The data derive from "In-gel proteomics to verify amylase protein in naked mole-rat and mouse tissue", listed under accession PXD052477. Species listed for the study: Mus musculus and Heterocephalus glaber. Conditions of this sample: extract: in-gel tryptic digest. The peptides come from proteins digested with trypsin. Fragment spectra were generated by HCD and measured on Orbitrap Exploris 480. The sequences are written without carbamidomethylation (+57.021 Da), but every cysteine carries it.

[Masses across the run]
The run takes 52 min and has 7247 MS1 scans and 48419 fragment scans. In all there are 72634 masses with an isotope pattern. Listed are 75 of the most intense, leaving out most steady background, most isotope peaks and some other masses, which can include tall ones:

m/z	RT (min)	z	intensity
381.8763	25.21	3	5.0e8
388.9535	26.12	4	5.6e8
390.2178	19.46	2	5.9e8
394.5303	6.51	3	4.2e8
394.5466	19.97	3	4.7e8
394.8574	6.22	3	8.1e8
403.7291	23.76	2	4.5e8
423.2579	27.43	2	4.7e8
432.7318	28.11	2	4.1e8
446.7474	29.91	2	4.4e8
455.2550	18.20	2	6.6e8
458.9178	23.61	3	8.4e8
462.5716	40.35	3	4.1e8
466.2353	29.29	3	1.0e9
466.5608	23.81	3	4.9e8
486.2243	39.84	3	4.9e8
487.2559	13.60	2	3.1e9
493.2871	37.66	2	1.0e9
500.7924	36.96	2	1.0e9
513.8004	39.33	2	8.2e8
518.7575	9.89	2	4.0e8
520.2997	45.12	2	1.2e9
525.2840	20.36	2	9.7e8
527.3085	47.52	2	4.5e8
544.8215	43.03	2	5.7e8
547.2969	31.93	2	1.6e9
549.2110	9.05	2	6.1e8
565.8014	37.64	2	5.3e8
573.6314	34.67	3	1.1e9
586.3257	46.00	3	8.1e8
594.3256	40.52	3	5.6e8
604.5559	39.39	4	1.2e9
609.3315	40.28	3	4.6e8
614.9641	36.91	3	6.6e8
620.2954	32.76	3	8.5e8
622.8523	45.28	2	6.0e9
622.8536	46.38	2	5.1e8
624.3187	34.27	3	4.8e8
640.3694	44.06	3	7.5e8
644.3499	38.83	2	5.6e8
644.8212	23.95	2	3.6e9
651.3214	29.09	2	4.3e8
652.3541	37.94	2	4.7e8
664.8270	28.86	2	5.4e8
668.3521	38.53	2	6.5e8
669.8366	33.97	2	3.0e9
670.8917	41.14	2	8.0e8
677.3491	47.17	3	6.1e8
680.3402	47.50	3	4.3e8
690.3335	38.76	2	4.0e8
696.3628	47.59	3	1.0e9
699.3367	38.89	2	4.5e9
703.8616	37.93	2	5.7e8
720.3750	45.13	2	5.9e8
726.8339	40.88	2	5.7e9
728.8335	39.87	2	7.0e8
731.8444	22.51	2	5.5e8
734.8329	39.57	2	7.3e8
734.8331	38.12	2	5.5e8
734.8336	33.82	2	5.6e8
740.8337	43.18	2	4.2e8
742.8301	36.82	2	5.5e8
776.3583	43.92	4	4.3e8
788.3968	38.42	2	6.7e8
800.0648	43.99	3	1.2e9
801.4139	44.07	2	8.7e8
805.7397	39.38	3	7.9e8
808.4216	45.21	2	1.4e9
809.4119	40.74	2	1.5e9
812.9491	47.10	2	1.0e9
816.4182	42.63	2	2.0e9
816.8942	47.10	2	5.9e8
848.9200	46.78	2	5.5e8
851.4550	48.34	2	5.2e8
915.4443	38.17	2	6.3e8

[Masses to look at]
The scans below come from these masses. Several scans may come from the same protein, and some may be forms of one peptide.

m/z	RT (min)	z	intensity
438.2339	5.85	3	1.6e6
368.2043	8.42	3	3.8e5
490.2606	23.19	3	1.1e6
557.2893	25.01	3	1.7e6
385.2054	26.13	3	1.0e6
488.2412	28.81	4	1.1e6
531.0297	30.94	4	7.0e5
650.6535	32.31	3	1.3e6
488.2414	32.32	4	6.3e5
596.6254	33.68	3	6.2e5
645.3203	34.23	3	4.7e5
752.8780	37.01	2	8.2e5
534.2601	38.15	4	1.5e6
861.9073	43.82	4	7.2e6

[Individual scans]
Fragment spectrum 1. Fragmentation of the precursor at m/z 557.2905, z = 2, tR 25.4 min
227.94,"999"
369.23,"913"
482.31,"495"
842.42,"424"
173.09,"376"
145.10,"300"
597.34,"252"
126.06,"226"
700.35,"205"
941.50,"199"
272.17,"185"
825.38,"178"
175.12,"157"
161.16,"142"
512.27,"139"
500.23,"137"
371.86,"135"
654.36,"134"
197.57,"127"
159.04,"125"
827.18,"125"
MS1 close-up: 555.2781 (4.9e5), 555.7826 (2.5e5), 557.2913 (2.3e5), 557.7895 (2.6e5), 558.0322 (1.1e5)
Best hit: VM(+15.99)VNGDIPPR (confidence 99%)
Source protein: Protein spire homolog 1 isoform X1 (Spire1, A0AAX6PKN9, Heterocephalus glaber)
Peaks accounted for:
369.23,y3
482.31,y4
597.34,y5
272.17,y2
825.38,b8-17
175.12,y1
654.36,y6

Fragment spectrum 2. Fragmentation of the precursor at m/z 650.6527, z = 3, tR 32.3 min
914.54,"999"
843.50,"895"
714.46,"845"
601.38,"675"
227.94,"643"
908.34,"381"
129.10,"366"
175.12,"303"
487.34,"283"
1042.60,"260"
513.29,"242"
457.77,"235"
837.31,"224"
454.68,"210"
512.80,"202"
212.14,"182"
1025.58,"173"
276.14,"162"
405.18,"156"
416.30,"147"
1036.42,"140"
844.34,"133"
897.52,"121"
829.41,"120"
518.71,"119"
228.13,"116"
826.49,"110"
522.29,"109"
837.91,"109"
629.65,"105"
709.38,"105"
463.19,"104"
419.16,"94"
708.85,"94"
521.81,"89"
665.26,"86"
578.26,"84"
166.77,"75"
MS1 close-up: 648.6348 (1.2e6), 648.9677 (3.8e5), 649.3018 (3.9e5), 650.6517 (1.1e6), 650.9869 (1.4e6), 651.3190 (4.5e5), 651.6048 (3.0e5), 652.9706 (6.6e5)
Best hit: M(+15.99)KEEMDGAQAELNALKR (confidence 98%)
Source protein: Tumor susceptibility gene 101 protein (Tsg101, Q61187, Mus musculus)
Peaks accounted for:
914.54,y8
843.50,y7
714.46,y6
601.38,y5
908.34,b8
175.12,y1
487.34,y4
1042.60,y9
513.29,y9-17(2+)
457.77,y8(2+)
837.31,b7
454.68,b8(2+)
512.80,y9-18(2+)
212.14,b2-64
1025.58,y9-17
276.14,b2
405.18,b3
416.30,y3
1036.42,b9
897.52,y8-17
829.41,y15-17(2+)
518.71,b9(2+)
228.13,int. LN
826.49,y7-17
837.91,y15(2+)
419.16,b7(2+)
708.85,y13(2+)
521.81,y9(2+)
665.26,b5

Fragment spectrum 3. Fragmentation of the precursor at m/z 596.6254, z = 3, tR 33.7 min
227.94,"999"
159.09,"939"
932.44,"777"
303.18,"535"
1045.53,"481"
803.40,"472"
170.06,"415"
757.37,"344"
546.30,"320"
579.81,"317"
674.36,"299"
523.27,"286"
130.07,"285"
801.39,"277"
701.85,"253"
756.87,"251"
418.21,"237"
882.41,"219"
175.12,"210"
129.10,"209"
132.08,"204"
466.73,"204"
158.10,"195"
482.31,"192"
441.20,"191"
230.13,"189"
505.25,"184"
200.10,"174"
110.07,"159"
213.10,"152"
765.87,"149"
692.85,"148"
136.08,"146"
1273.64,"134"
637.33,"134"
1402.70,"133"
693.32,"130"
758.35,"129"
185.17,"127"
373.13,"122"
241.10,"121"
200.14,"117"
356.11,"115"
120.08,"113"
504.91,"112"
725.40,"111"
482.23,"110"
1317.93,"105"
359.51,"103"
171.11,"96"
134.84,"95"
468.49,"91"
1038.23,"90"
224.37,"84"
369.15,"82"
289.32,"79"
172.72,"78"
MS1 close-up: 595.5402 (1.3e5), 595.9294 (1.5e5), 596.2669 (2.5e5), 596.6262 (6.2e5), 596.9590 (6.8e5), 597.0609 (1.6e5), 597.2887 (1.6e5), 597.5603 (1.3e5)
Best hit: WAQEDLLEEQKDGAR (confidence 99%)
Source protein: Transcriptional adapter 3 (Tada3, Q8R0L9, Mus musculus)
Peaks accounted for:
159.09,Imm-W
932.44,y8
303.18,y3
1045.53,y9
803.40,y7
757.37,y13-17(2+)
546.30,y5
579.81,y10(2+)
674.36,y6
523.27,y9(2+)
801.39,y14(2+)
701.85,y12(2+)
756.87,y13-18(2+)
418.21,y4
175.12,y1
466.73,y8(2+)
230.13,a2
200.10,int. AQ
765.87,y13(2+)
692.85,y12-18(2+)
1273.64,y11
637.33,y11(2+)
1402.70,y12
373.13,int. QED
369.15,b3-17

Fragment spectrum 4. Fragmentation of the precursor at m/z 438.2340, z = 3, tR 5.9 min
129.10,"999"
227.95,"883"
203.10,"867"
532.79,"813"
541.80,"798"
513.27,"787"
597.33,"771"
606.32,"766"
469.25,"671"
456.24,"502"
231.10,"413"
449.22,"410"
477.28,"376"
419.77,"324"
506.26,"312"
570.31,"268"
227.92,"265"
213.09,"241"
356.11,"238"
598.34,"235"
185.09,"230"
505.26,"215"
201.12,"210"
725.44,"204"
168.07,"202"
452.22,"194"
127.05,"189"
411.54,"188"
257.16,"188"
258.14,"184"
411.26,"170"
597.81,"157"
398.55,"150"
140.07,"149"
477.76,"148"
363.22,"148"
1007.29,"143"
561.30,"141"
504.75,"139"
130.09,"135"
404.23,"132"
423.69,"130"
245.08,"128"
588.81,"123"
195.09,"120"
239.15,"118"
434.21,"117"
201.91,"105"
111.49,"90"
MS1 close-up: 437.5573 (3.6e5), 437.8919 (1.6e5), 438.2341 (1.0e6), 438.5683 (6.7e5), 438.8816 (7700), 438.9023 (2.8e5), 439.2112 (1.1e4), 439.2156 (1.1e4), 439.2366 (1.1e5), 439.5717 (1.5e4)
Best hit: TEEDLKKGHQK (confidence 99%)
Source protein: Tumor susceptibility gene 101 protein (Tsg101, Q61187, Mus musculus)
Peaks accounted for:
129.10,y1-18
203.10,a2
532.79,y9-18(2+)
541.80,y9(2+)
606.32,y10(2+)
469.25,y4
231.10,b2
477.28,y8(2+)
419.77,y7(2+)
213.09,b2-18
725.44,y6
452.22,y4-17
257.16,y2-18
258.14,y2-17
597.81,y10-17(2+)
363.22,y6(2+)
130.09,y1-17
245.08,int. ED
195.09,int. GH

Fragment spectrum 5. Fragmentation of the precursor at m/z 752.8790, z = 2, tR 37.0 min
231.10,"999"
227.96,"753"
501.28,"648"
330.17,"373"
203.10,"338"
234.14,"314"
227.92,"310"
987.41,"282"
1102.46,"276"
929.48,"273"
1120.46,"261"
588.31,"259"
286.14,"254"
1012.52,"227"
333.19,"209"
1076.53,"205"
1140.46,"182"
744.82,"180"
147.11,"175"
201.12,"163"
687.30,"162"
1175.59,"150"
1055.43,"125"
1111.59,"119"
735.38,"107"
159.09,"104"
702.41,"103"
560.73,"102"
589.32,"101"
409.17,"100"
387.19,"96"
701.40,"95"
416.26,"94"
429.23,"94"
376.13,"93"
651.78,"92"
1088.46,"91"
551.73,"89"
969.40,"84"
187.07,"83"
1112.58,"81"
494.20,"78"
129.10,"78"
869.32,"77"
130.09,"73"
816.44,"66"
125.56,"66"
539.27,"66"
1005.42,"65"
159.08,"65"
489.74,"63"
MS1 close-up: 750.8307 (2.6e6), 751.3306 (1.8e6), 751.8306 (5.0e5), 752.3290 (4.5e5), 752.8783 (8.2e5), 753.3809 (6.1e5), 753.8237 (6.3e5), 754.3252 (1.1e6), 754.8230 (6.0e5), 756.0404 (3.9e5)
Best hit: TEVVM(+15.99)NNLSPAWK (confidence 99%)
Source protein: Copine-4 (Cpne4, Q8BLR2, Mus musculus)
Peaks accounted for:
231.10,b2
501.28,y4
330.17,b3
203.10,a2
929.48,y8
588.31,y5
1012.52,y9-64
333.19,y2
1076.53,y9
147.11,y1
201.12,int. LS
1175.59,y10
1111.59,y10-64
159.09,Imm-W
701.40,y6
376.13,int. M(+15.99)NN
129.10,y1-18
130.09,y1-17

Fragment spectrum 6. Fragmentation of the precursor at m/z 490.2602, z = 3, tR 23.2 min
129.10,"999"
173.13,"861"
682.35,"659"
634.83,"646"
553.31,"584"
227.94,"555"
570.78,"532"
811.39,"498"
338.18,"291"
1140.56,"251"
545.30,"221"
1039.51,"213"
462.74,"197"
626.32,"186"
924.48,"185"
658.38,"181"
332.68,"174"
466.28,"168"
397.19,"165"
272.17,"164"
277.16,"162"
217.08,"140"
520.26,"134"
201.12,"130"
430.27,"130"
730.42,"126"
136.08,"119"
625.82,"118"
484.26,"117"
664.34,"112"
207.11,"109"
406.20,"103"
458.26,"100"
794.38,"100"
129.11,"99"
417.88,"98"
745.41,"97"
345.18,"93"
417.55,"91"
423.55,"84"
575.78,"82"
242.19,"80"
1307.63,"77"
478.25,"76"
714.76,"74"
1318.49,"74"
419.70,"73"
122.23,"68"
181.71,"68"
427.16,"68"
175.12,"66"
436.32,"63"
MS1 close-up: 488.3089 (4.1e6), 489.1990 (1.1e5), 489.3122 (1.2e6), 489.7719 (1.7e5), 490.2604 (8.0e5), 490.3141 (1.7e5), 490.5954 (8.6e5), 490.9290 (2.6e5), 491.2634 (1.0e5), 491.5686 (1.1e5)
Best hit: SLKTDIEESKYR (confidence 99%)
Source protein: Homer protein homolog 2 (Homer2, Q9QWW1, Mus musculus)
Peaks accounted for:
173.13,a2
682.35,y5
634.83,y10(2+)
553.31,y4
570.78,y9(2+)
811.39,y6
338.18,y2
1140.56,y9
545.30,b5
1039.51,y8
462.74,y7(2+)
626.32,y10-17(2+)
924.48,y7
658.38,b6
332.68,y5-18(2+)
466.28,y3
397.19,y6-18(2+)
277.16,y4(2+)
217.08,int. TD
520.26,y8(2+)
201.12,b2
430.27,b4
136.08,Imm-Y
625.82,y10-18(2+)
484.26,precursor-18(3+)
664.34,y5-18
406.20,y6(2+)
458.26,int. LKTD
129.11,Imm-R
345.18,int. KTD
423.55,y10(3+)
242.19,int. LK
175.12,y1

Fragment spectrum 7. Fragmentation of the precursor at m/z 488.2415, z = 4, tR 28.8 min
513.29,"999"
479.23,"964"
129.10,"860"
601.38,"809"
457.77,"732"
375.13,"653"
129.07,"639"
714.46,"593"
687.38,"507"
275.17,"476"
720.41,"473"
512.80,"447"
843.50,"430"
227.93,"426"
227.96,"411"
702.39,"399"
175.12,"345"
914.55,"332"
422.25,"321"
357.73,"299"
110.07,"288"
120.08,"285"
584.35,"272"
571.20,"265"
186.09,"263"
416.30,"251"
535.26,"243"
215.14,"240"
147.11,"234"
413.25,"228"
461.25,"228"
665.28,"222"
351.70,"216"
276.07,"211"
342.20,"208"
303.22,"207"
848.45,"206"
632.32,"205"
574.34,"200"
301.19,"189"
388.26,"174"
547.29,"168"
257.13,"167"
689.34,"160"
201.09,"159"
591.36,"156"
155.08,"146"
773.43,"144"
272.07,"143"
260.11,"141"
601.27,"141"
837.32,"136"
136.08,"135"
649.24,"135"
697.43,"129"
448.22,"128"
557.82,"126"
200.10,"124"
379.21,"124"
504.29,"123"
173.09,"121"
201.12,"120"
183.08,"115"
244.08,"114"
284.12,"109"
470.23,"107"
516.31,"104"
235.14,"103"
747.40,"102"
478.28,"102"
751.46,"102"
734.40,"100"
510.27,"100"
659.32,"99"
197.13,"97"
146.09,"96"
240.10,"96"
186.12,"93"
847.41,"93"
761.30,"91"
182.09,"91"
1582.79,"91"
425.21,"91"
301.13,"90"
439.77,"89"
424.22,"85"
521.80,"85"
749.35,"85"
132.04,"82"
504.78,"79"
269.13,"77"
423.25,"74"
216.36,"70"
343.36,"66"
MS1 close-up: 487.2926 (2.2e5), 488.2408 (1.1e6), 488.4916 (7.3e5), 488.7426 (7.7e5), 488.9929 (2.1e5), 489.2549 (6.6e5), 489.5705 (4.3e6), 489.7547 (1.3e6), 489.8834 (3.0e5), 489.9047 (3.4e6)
Same neutral mass as scan 2, at another charge, but 3 min earlier. A modification may sit on another residue here, which would move the fragments between the two sites. Recurring here: scan 2's y1, y3, y5, y6, y7, y8, y8(2+) and y9(2+).
Best hit: MKEEM(+15.99)DGAQAELNALKR (confidence 60%); alternatively M(+15.99)KEEMDGAQAELNALKR (confidence 35%)
Source protein: Tumor susceptibility gene 101 protein (Tsg101, Q61187, Mus musculus)
Fragments explained for the leading candidate:
513.29,y9-17(2+)
601.38,y5
457.77,y8(2+)
714.46,y6
512.80,y9-18(2+)
843.50,y7
175.12,y1
914.55,y8
422.25,y7(2+)
357.73,y6(2+)
584.35,y5-17
186.09,b3-18(2+)
416.30,y3
413.25,y7-18(2+)
303.22,y2
301.19,y5(2+)
257.13,int. GAQ
601.27,b5-64
837.32,b7
697.43,y6-17
521.80,y9(2+)

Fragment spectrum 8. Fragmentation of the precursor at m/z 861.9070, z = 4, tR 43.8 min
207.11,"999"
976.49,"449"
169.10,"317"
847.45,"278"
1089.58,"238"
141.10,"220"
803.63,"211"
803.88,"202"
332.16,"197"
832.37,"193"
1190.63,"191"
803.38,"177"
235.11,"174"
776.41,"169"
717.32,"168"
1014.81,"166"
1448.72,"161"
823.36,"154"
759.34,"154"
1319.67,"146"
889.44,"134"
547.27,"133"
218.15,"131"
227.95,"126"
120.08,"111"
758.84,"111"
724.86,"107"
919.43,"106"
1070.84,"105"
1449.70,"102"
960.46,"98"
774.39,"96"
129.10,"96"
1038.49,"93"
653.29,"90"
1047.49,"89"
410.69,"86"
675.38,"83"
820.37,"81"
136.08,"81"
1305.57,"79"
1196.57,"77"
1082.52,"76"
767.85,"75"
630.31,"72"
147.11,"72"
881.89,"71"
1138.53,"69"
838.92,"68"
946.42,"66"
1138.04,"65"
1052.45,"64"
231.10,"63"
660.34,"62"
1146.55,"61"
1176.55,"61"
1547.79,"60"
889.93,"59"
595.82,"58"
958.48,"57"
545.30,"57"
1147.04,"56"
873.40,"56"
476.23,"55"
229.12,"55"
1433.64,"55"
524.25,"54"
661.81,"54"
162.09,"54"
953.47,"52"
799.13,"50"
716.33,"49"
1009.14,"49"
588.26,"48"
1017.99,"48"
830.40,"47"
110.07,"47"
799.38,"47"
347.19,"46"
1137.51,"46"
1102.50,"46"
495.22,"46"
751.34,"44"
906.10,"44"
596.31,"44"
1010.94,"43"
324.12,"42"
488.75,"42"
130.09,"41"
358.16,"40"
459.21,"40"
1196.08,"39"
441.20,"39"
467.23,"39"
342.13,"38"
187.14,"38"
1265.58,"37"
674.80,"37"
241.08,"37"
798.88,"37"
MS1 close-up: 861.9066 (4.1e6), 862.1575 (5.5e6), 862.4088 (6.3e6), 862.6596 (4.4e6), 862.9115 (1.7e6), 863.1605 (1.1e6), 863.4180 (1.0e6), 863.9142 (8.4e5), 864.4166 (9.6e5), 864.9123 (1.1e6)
Best hit: SFPAYYTSHVQEEQTEVEETIEATKAEEAK (confidence 99%)
Source protein: Neurofilament light polypeptide (Nefl, P08551, Mus musculus)
Peaks accounted for:
207.11,a2
976.49,y9
169.10,int. PA
847.45,y8
1089.58,y10
141.10,int. PA-28
803.63,y28(4+)+i
803.88,y28(4+)+2i
332.16,b3
1190.63,y11
803.38,y28(4+)
235.11,b2
776.41,y7
1014.81,y26(3+)
1448.72,y13
1319.67,y12
889.44,y16(2+)
547.27,y5
218.15,y2
120.08,Imm-F
724.86,y13(2+)
1070.84,y28(3+)
960.46,y25(3+)
774.39,y14(2+)
129.10,y1-18
1038.49,y27(3+)
136.08,Imm-Y
1196.57,y21(2+)+i
1082.52,y19(2+)
147.11,y1
838.92,y15(2+)
1138.04,y20-17(2+)
231.10,int. TE
660.34,y12(2+)
1146.55,y20(2+)
1547.79,y14
595.82,y11(2+)
958.48,y9-18
545.30,y10(2+)
476.23,y4
229.12,int. EV
953.47,y17(2+)
1017.99,y18(2+)
830.40,y15-17(2+)
110.07,Imm-H
347.19,y3
495.22,int. PAYY
906.10,y24(3+)
488.75,y9(2+)
130.09,y1-17
358.16,int. EVE
459.21,y4-17
1196.08,y21(2+)

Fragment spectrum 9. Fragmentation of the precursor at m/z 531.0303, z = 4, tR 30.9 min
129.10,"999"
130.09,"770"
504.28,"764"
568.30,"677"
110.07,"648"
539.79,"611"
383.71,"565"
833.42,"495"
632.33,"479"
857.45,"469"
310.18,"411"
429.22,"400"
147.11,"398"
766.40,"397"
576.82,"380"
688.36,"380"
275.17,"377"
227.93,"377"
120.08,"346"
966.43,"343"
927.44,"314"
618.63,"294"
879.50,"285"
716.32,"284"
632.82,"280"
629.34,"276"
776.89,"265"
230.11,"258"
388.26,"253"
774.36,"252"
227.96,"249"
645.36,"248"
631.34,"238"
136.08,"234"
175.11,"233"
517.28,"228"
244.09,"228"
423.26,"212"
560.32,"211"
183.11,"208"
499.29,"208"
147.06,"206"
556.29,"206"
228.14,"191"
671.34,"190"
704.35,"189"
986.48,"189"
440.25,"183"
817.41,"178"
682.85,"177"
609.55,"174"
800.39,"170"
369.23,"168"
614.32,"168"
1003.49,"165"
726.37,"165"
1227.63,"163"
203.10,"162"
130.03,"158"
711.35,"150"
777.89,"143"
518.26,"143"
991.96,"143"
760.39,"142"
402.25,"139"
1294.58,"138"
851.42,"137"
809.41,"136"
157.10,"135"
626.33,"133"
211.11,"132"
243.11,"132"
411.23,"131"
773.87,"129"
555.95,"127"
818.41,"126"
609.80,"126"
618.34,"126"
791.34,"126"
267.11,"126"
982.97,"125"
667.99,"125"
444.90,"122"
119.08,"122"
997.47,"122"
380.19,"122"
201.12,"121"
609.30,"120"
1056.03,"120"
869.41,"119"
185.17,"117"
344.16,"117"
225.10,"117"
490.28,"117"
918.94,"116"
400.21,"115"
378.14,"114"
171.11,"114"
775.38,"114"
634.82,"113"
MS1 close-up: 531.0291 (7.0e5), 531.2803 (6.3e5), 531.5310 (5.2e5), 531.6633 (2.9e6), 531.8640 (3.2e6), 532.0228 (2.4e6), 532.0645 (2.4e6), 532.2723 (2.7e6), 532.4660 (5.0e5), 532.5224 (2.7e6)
Best hit: LNEVITSHGAIEPDKDNIR (confidence 99%)
Source protein: Glycylpeptide N-tetradecanoyltransferase 2 (Nmt2, O70311, Mus musculus)
Peaks accounted for:
568.30,b11(2+)
110.07,Imm-H
833.42,y15(2+)
857.45,y7
429.22,y7(2+)
632.82,b12(2+)
776.89,y14(2+)
645.36,y5
517.28,y4
228.14,b2
986.48,y8
682.85,y12(2+)
614.32,y11(2+)
726.37,y13(2+)
1227.63,y11
518.26,y14(3+)
760.39,y6
402.25,y3
851.42,b16-18(2+)
211.11,b2-17
411.23,int. AIEP
555.95,y15(3+)

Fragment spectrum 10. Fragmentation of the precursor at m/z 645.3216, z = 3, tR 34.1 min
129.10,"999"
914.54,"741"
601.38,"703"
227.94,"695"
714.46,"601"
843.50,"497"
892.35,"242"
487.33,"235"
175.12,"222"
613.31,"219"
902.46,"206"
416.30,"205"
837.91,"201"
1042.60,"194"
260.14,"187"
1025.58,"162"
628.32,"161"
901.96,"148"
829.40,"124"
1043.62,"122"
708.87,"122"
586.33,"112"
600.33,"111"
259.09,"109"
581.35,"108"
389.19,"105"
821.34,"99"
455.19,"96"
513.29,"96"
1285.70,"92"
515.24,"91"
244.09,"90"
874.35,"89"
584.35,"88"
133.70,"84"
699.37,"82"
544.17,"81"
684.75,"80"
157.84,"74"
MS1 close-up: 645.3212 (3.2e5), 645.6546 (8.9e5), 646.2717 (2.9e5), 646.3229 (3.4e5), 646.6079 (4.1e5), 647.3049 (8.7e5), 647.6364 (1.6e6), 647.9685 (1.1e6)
Compared with scan 2, the neutral mass is about 15.99 Da lighter. The peaks in common include scan 2's y4, y5, y6, y7, y8, y9, y13(2+) and y15(2+). Moved by the same mass: that scan's b2 to 260.14, b3 to 389.19.
Best hit: MKEEMDGAQAELNALKR (confidence 99%)
Source protein: Tumor susceptibility gene 101 protein (Tsg101, Q61187, Mus musculus)
Peaks accounted for:
914.54,y8
601.38,y5
714.46,y6
843.50,y7
487.33,y4
175.12,y1
902.46,y16(2+)+i
416.30,y3
837.91,y15(2+)
1042.60,y9
260.14,b2
1025.58,y9-17
901.96,y16(2+)
829.40,y15-17(2+)
708.87,y13(2+)
259.09,int. EE
389.19,b3
513.29,y9-17(2+)
244.09,int. DGA
874.35,b8-18
584.35,y5-17

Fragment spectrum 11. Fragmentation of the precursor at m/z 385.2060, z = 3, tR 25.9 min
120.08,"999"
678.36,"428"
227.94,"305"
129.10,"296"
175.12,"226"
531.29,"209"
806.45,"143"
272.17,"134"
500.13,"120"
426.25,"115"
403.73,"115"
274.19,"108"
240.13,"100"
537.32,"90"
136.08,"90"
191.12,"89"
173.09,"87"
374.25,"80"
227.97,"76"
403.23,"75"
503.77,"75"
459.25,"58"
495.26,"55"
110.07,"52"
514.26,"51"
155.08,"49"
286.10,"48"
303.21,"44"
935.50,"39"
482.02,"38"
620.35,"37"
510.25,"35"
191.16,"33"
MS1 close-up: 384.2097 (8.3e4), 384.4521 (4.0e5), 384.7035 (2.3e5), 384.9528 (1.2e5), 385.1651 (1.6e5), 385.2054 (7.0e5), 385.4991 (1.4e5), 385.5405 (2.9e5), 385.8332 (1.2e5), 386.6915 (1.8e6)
Best hit: FAEKFQEVR (confidence 99%)
Source protein: Homer protein homolog 2 (Homer2, Q9QWW1, Mus musculus)
Peaks accounted for:
120.08,Imm-F
678.36,y5
175.12,y1
531.29,y4
806.45,y6
403.73,y6(2+)
274.19,y2
191.12,a2
403.23,y3
503.77,y8(2+)
459.25,y7-18(2+)
495.26,y8-17(2+)
514.26,y4-17
935.50,y7

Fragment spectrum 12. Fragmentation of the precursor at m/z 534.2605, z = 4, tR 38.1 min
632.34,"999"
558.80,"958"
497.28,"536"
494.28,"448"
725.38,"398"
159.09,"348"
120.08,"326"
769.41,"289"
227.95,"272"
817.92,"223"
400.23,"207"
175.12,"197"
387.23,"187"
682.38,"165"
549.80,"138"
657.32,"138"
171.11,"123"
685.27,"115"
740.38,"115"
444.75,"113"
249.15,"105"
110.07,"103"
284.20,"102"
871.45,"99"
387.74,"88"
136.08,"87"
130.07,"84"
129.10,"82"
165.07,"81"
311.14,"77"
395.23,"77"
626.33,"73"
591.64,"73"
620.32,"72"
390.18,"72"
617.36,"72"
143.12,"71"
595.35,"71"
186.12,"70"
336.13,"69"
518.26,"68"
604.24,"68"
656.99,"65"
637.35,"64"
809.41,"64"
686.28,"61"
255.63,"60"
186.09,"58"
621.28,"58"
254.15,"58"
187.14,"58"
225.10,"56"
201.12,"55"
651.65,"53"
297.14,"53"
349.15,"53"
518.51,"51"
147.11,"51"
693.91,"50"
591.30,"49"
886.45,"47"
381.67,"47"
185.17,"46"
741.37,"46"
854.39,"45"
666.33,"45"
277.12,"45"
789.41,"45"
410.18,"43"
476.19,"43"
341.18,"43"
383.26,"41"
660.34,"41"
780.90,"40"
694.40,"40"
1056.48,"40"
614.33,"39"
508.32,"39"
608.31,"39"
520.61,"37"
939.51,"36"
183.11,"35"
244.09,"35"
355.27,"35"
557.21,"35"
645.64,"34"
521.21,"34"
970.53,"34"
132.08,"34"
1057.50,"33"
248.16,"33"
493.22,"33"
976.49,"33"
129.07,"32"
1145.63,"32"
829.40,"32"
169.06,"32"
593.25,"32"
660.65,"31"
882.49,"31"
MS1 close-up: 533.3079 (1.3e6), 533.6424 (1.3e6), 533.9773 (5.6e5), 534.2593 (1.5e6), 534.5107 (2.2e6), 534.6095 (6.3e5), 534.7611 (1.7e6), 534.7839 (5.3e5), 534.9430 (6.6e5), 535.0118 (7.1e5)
Best hit: M(+15.99)QSHGQWFEVDRTEVIR (confidence 99%)
Source protein: Copine-4 (Cpne4, Q8BLR2, Mus musculus)
Peaks accounted for:
632.34,y10(2+)
558.80,y9(2+)
494.28,y8(2+)
725.38,y11(2+)
159.09,Imm-W
120.08,Imm-F
817.92,y13(2+)
175.12,y1
549.80,y9-18(2+)
685.27,b6
444.75,y7(2+)
110.07,Imm-H
871.45,y7-17
591.64,y14(3+)+i
620.32,y15(3+)
617.36,y5
809.41,y13-17(2+)
186.09,int. GQ
621.28,b6-64
225.10,int. SH
591.30,y14(3+)
886.45,y14(2+)
277.12,int. FE
789.41,y12(2+)
410.18,int. QSHG
780.90,y12-17(2+)
557.21,b5
970.53,y8-17
493.22,b5-64
Another precursor seems to contribute: VALVYGQMNEPPGAR (3+), giving b2 171.11, b3 284.20, b4 383.26, y4 400.23, y5 497.28, y6 626.33, b9 976.49

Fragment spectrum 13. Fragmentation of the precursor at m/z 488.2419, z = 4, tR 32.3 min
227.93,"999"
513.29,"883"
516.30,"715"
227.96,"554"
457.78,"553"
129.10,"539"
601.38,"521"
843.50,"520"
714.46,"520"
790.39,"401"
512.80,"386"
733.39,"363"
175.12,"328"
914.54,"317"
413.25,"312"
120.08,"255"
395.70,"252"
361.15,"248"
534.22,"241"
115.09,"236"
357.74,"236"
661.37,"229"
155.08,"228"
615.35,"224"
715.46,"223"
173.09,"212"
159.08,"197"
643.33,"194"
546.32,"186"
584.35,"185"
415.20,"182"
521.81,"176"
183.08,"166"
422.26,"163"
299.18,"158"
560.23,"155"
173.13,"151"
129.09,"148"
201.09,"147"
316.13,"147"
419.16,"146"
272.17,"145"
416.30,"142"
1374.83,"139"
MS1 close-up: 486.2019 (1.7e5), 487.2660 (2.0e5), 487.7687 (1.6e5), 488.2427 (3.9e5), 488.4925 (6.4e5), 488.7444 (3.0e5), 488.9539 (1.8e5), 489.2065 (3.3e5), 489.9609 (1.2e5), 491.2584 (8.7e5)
Same neutral mass as scan 2, in a different charge state and at about the same time. The peaks in common include scan 2's y1, y3, y5, y6, y7, y8, y8(2+) and y9(2+).
Best hit: M(+15.99)KEEMDGAQAELNALKR (confidence 90%); alternatively MKEEM(+15.99)DGAQAELNALKR (confidence 10%)
Source protein: Tumor susceptibility gene 101 protein (Tsg101, Q61187, Mus musculus)
Fragments explained for the leading candidate:
513.29,y9-17(2+)
457.78,y8(2+)
601.38,y5
843.50,y7
714.46,y6
512.80,y9-18(2+)
175.12,y1
914.54,y8
413.25,y7-18(2+)
534.22,b4
357.74,y6(2+)
173.09,int. AE-28
584.35,y5-17
521.81,y9(2+)
183.08,int. AE-18
422.26,y7(2+)
201.09,int. AE
419.16,b7(2+)
416.30,y3

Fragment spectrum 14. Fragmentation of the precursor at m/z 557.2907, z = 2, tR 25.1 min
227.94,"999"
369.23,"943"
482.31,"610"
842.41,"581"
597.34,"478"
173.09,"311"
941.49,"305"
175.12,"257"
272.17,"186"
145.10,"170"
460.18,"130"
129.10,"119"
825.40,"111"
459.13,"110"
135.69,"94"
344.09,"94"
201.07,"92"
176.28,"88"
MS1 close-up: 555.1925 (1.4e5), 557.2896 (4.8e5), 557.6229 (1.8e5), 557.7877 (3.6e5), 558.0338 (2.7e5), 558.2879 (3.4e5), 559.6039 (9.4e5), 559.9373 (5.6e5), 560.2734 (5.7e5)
The same precursor as scan 1 and at about the same time. Shared peaks include scan 1's y1, y2, y3, y4 and y5.
Best hit: VM(+15.99)VNGDIPPR (confidence 80%); alternatively other (confidence 20%)
Source protein: Protein spire homolog 1 isoform X1 (Spire1, A0AAX6PKN9, Heterocephalus glaber), if the peptide is right
Peaks accounted for:
369.23,y3
482.31,y4
842.41,b8
597.34,y5
175.12,y1
272.17,y2

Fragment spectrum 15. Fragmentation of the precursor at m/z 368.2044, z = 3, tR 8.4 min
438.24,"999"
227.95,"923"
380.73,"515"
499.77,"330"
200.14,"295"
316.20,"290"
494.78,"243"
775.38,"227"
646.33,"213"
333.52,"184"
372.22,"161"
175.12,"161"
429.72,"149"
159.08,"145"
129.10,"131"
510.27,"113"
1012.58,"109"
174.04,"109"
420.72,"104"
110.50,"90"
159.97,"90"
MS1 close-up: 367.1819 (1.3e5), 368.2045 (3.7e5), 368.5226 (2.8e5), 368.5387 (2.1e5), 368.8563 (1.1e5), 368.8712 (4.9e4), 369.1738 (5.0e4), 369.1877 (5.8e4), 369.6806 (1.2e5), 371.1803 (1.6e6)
Best hit: NIDEATKRR (confidence 98%)
Source protein: Glycylpeptide N-tetradecanoyltransferase 2 (Nmt2, O70311, Mus musculus)
Peaks accounted for:
438.24,y7(2+)
380.73,y6(2+)
200.14,a2
316.20,y5(2+)
494.78,y8(2+)
175.12,y1
429.72,y7-17(2+)

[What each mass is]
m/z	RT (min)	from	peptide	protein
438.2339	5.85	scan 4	TEEDLKKGHQK	Tsg101
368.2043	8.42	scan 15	NIDEATKRR	Nmt2
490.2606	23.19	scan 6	SLKTDIEESKYR	Homer2
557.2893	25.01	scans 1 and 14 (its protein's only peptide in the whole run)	VM(+15.99)VNGDIPPR	Spire1 (rests on one peptide)
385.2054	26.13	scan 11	FAEKFQEVR	Homer2
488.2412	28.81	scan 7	MKEEM(+15.99)DGAQAELNALKR (site uncertain)	Tsg101
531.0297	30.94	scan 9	LNEVITSHGAIEPDKDNIR	Nmt2
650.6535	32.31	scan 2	M(+15.99)KEEMDGAQAELNALKR	Tsg101
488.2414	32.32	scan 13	M(+15.99)KEEMDGAQAELNALKR (site uncertain)	Tsg101
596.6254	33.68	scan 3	WAQEDLLEEQKDGAR	Tada3
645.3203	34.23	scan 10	MKEEMDGAQAELNALKR	Tsg101
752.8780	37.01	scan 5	TEVVM(+15.99)NNLSPAWK	Cpne4
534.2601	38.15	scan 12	M(+15.99)QSHGQWFEVDRTEVIR	Cpne4
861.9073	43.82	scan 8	SFPAYYTSHVQEEQTEVEETIEATKAEEAK	Nefl

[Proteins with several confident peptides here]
- Scans 2, 4, 7, 10 and 13: 2 peptides of Tumor susceptibility gene 101 protein (Tsg101, Q61187, Mus musculus). These scans cover residues 243-270 of its 391 residues.
- Scans 5 and 12: 2 peptides of Copine-4 (Cpne4, Q8BLR2, Mus musculus). These scans cover residues 52-68 and 196-208 of its 557 residues.
- Scans 6 and 11: 2 peptides of Homer protein homolog 2 (Homer2, Q9QWW1, Mus musculus). These scans cover residues 99-107 and 307-318 of its 354 residues.
- Scans 9 and 15: 2 peptides of Glycylpeptide N-tetradecanoyltransferase 2 (Nmt2, O70311, Mus musculus). These scans cover residues 141-149 and 161-179 of its 529 residues.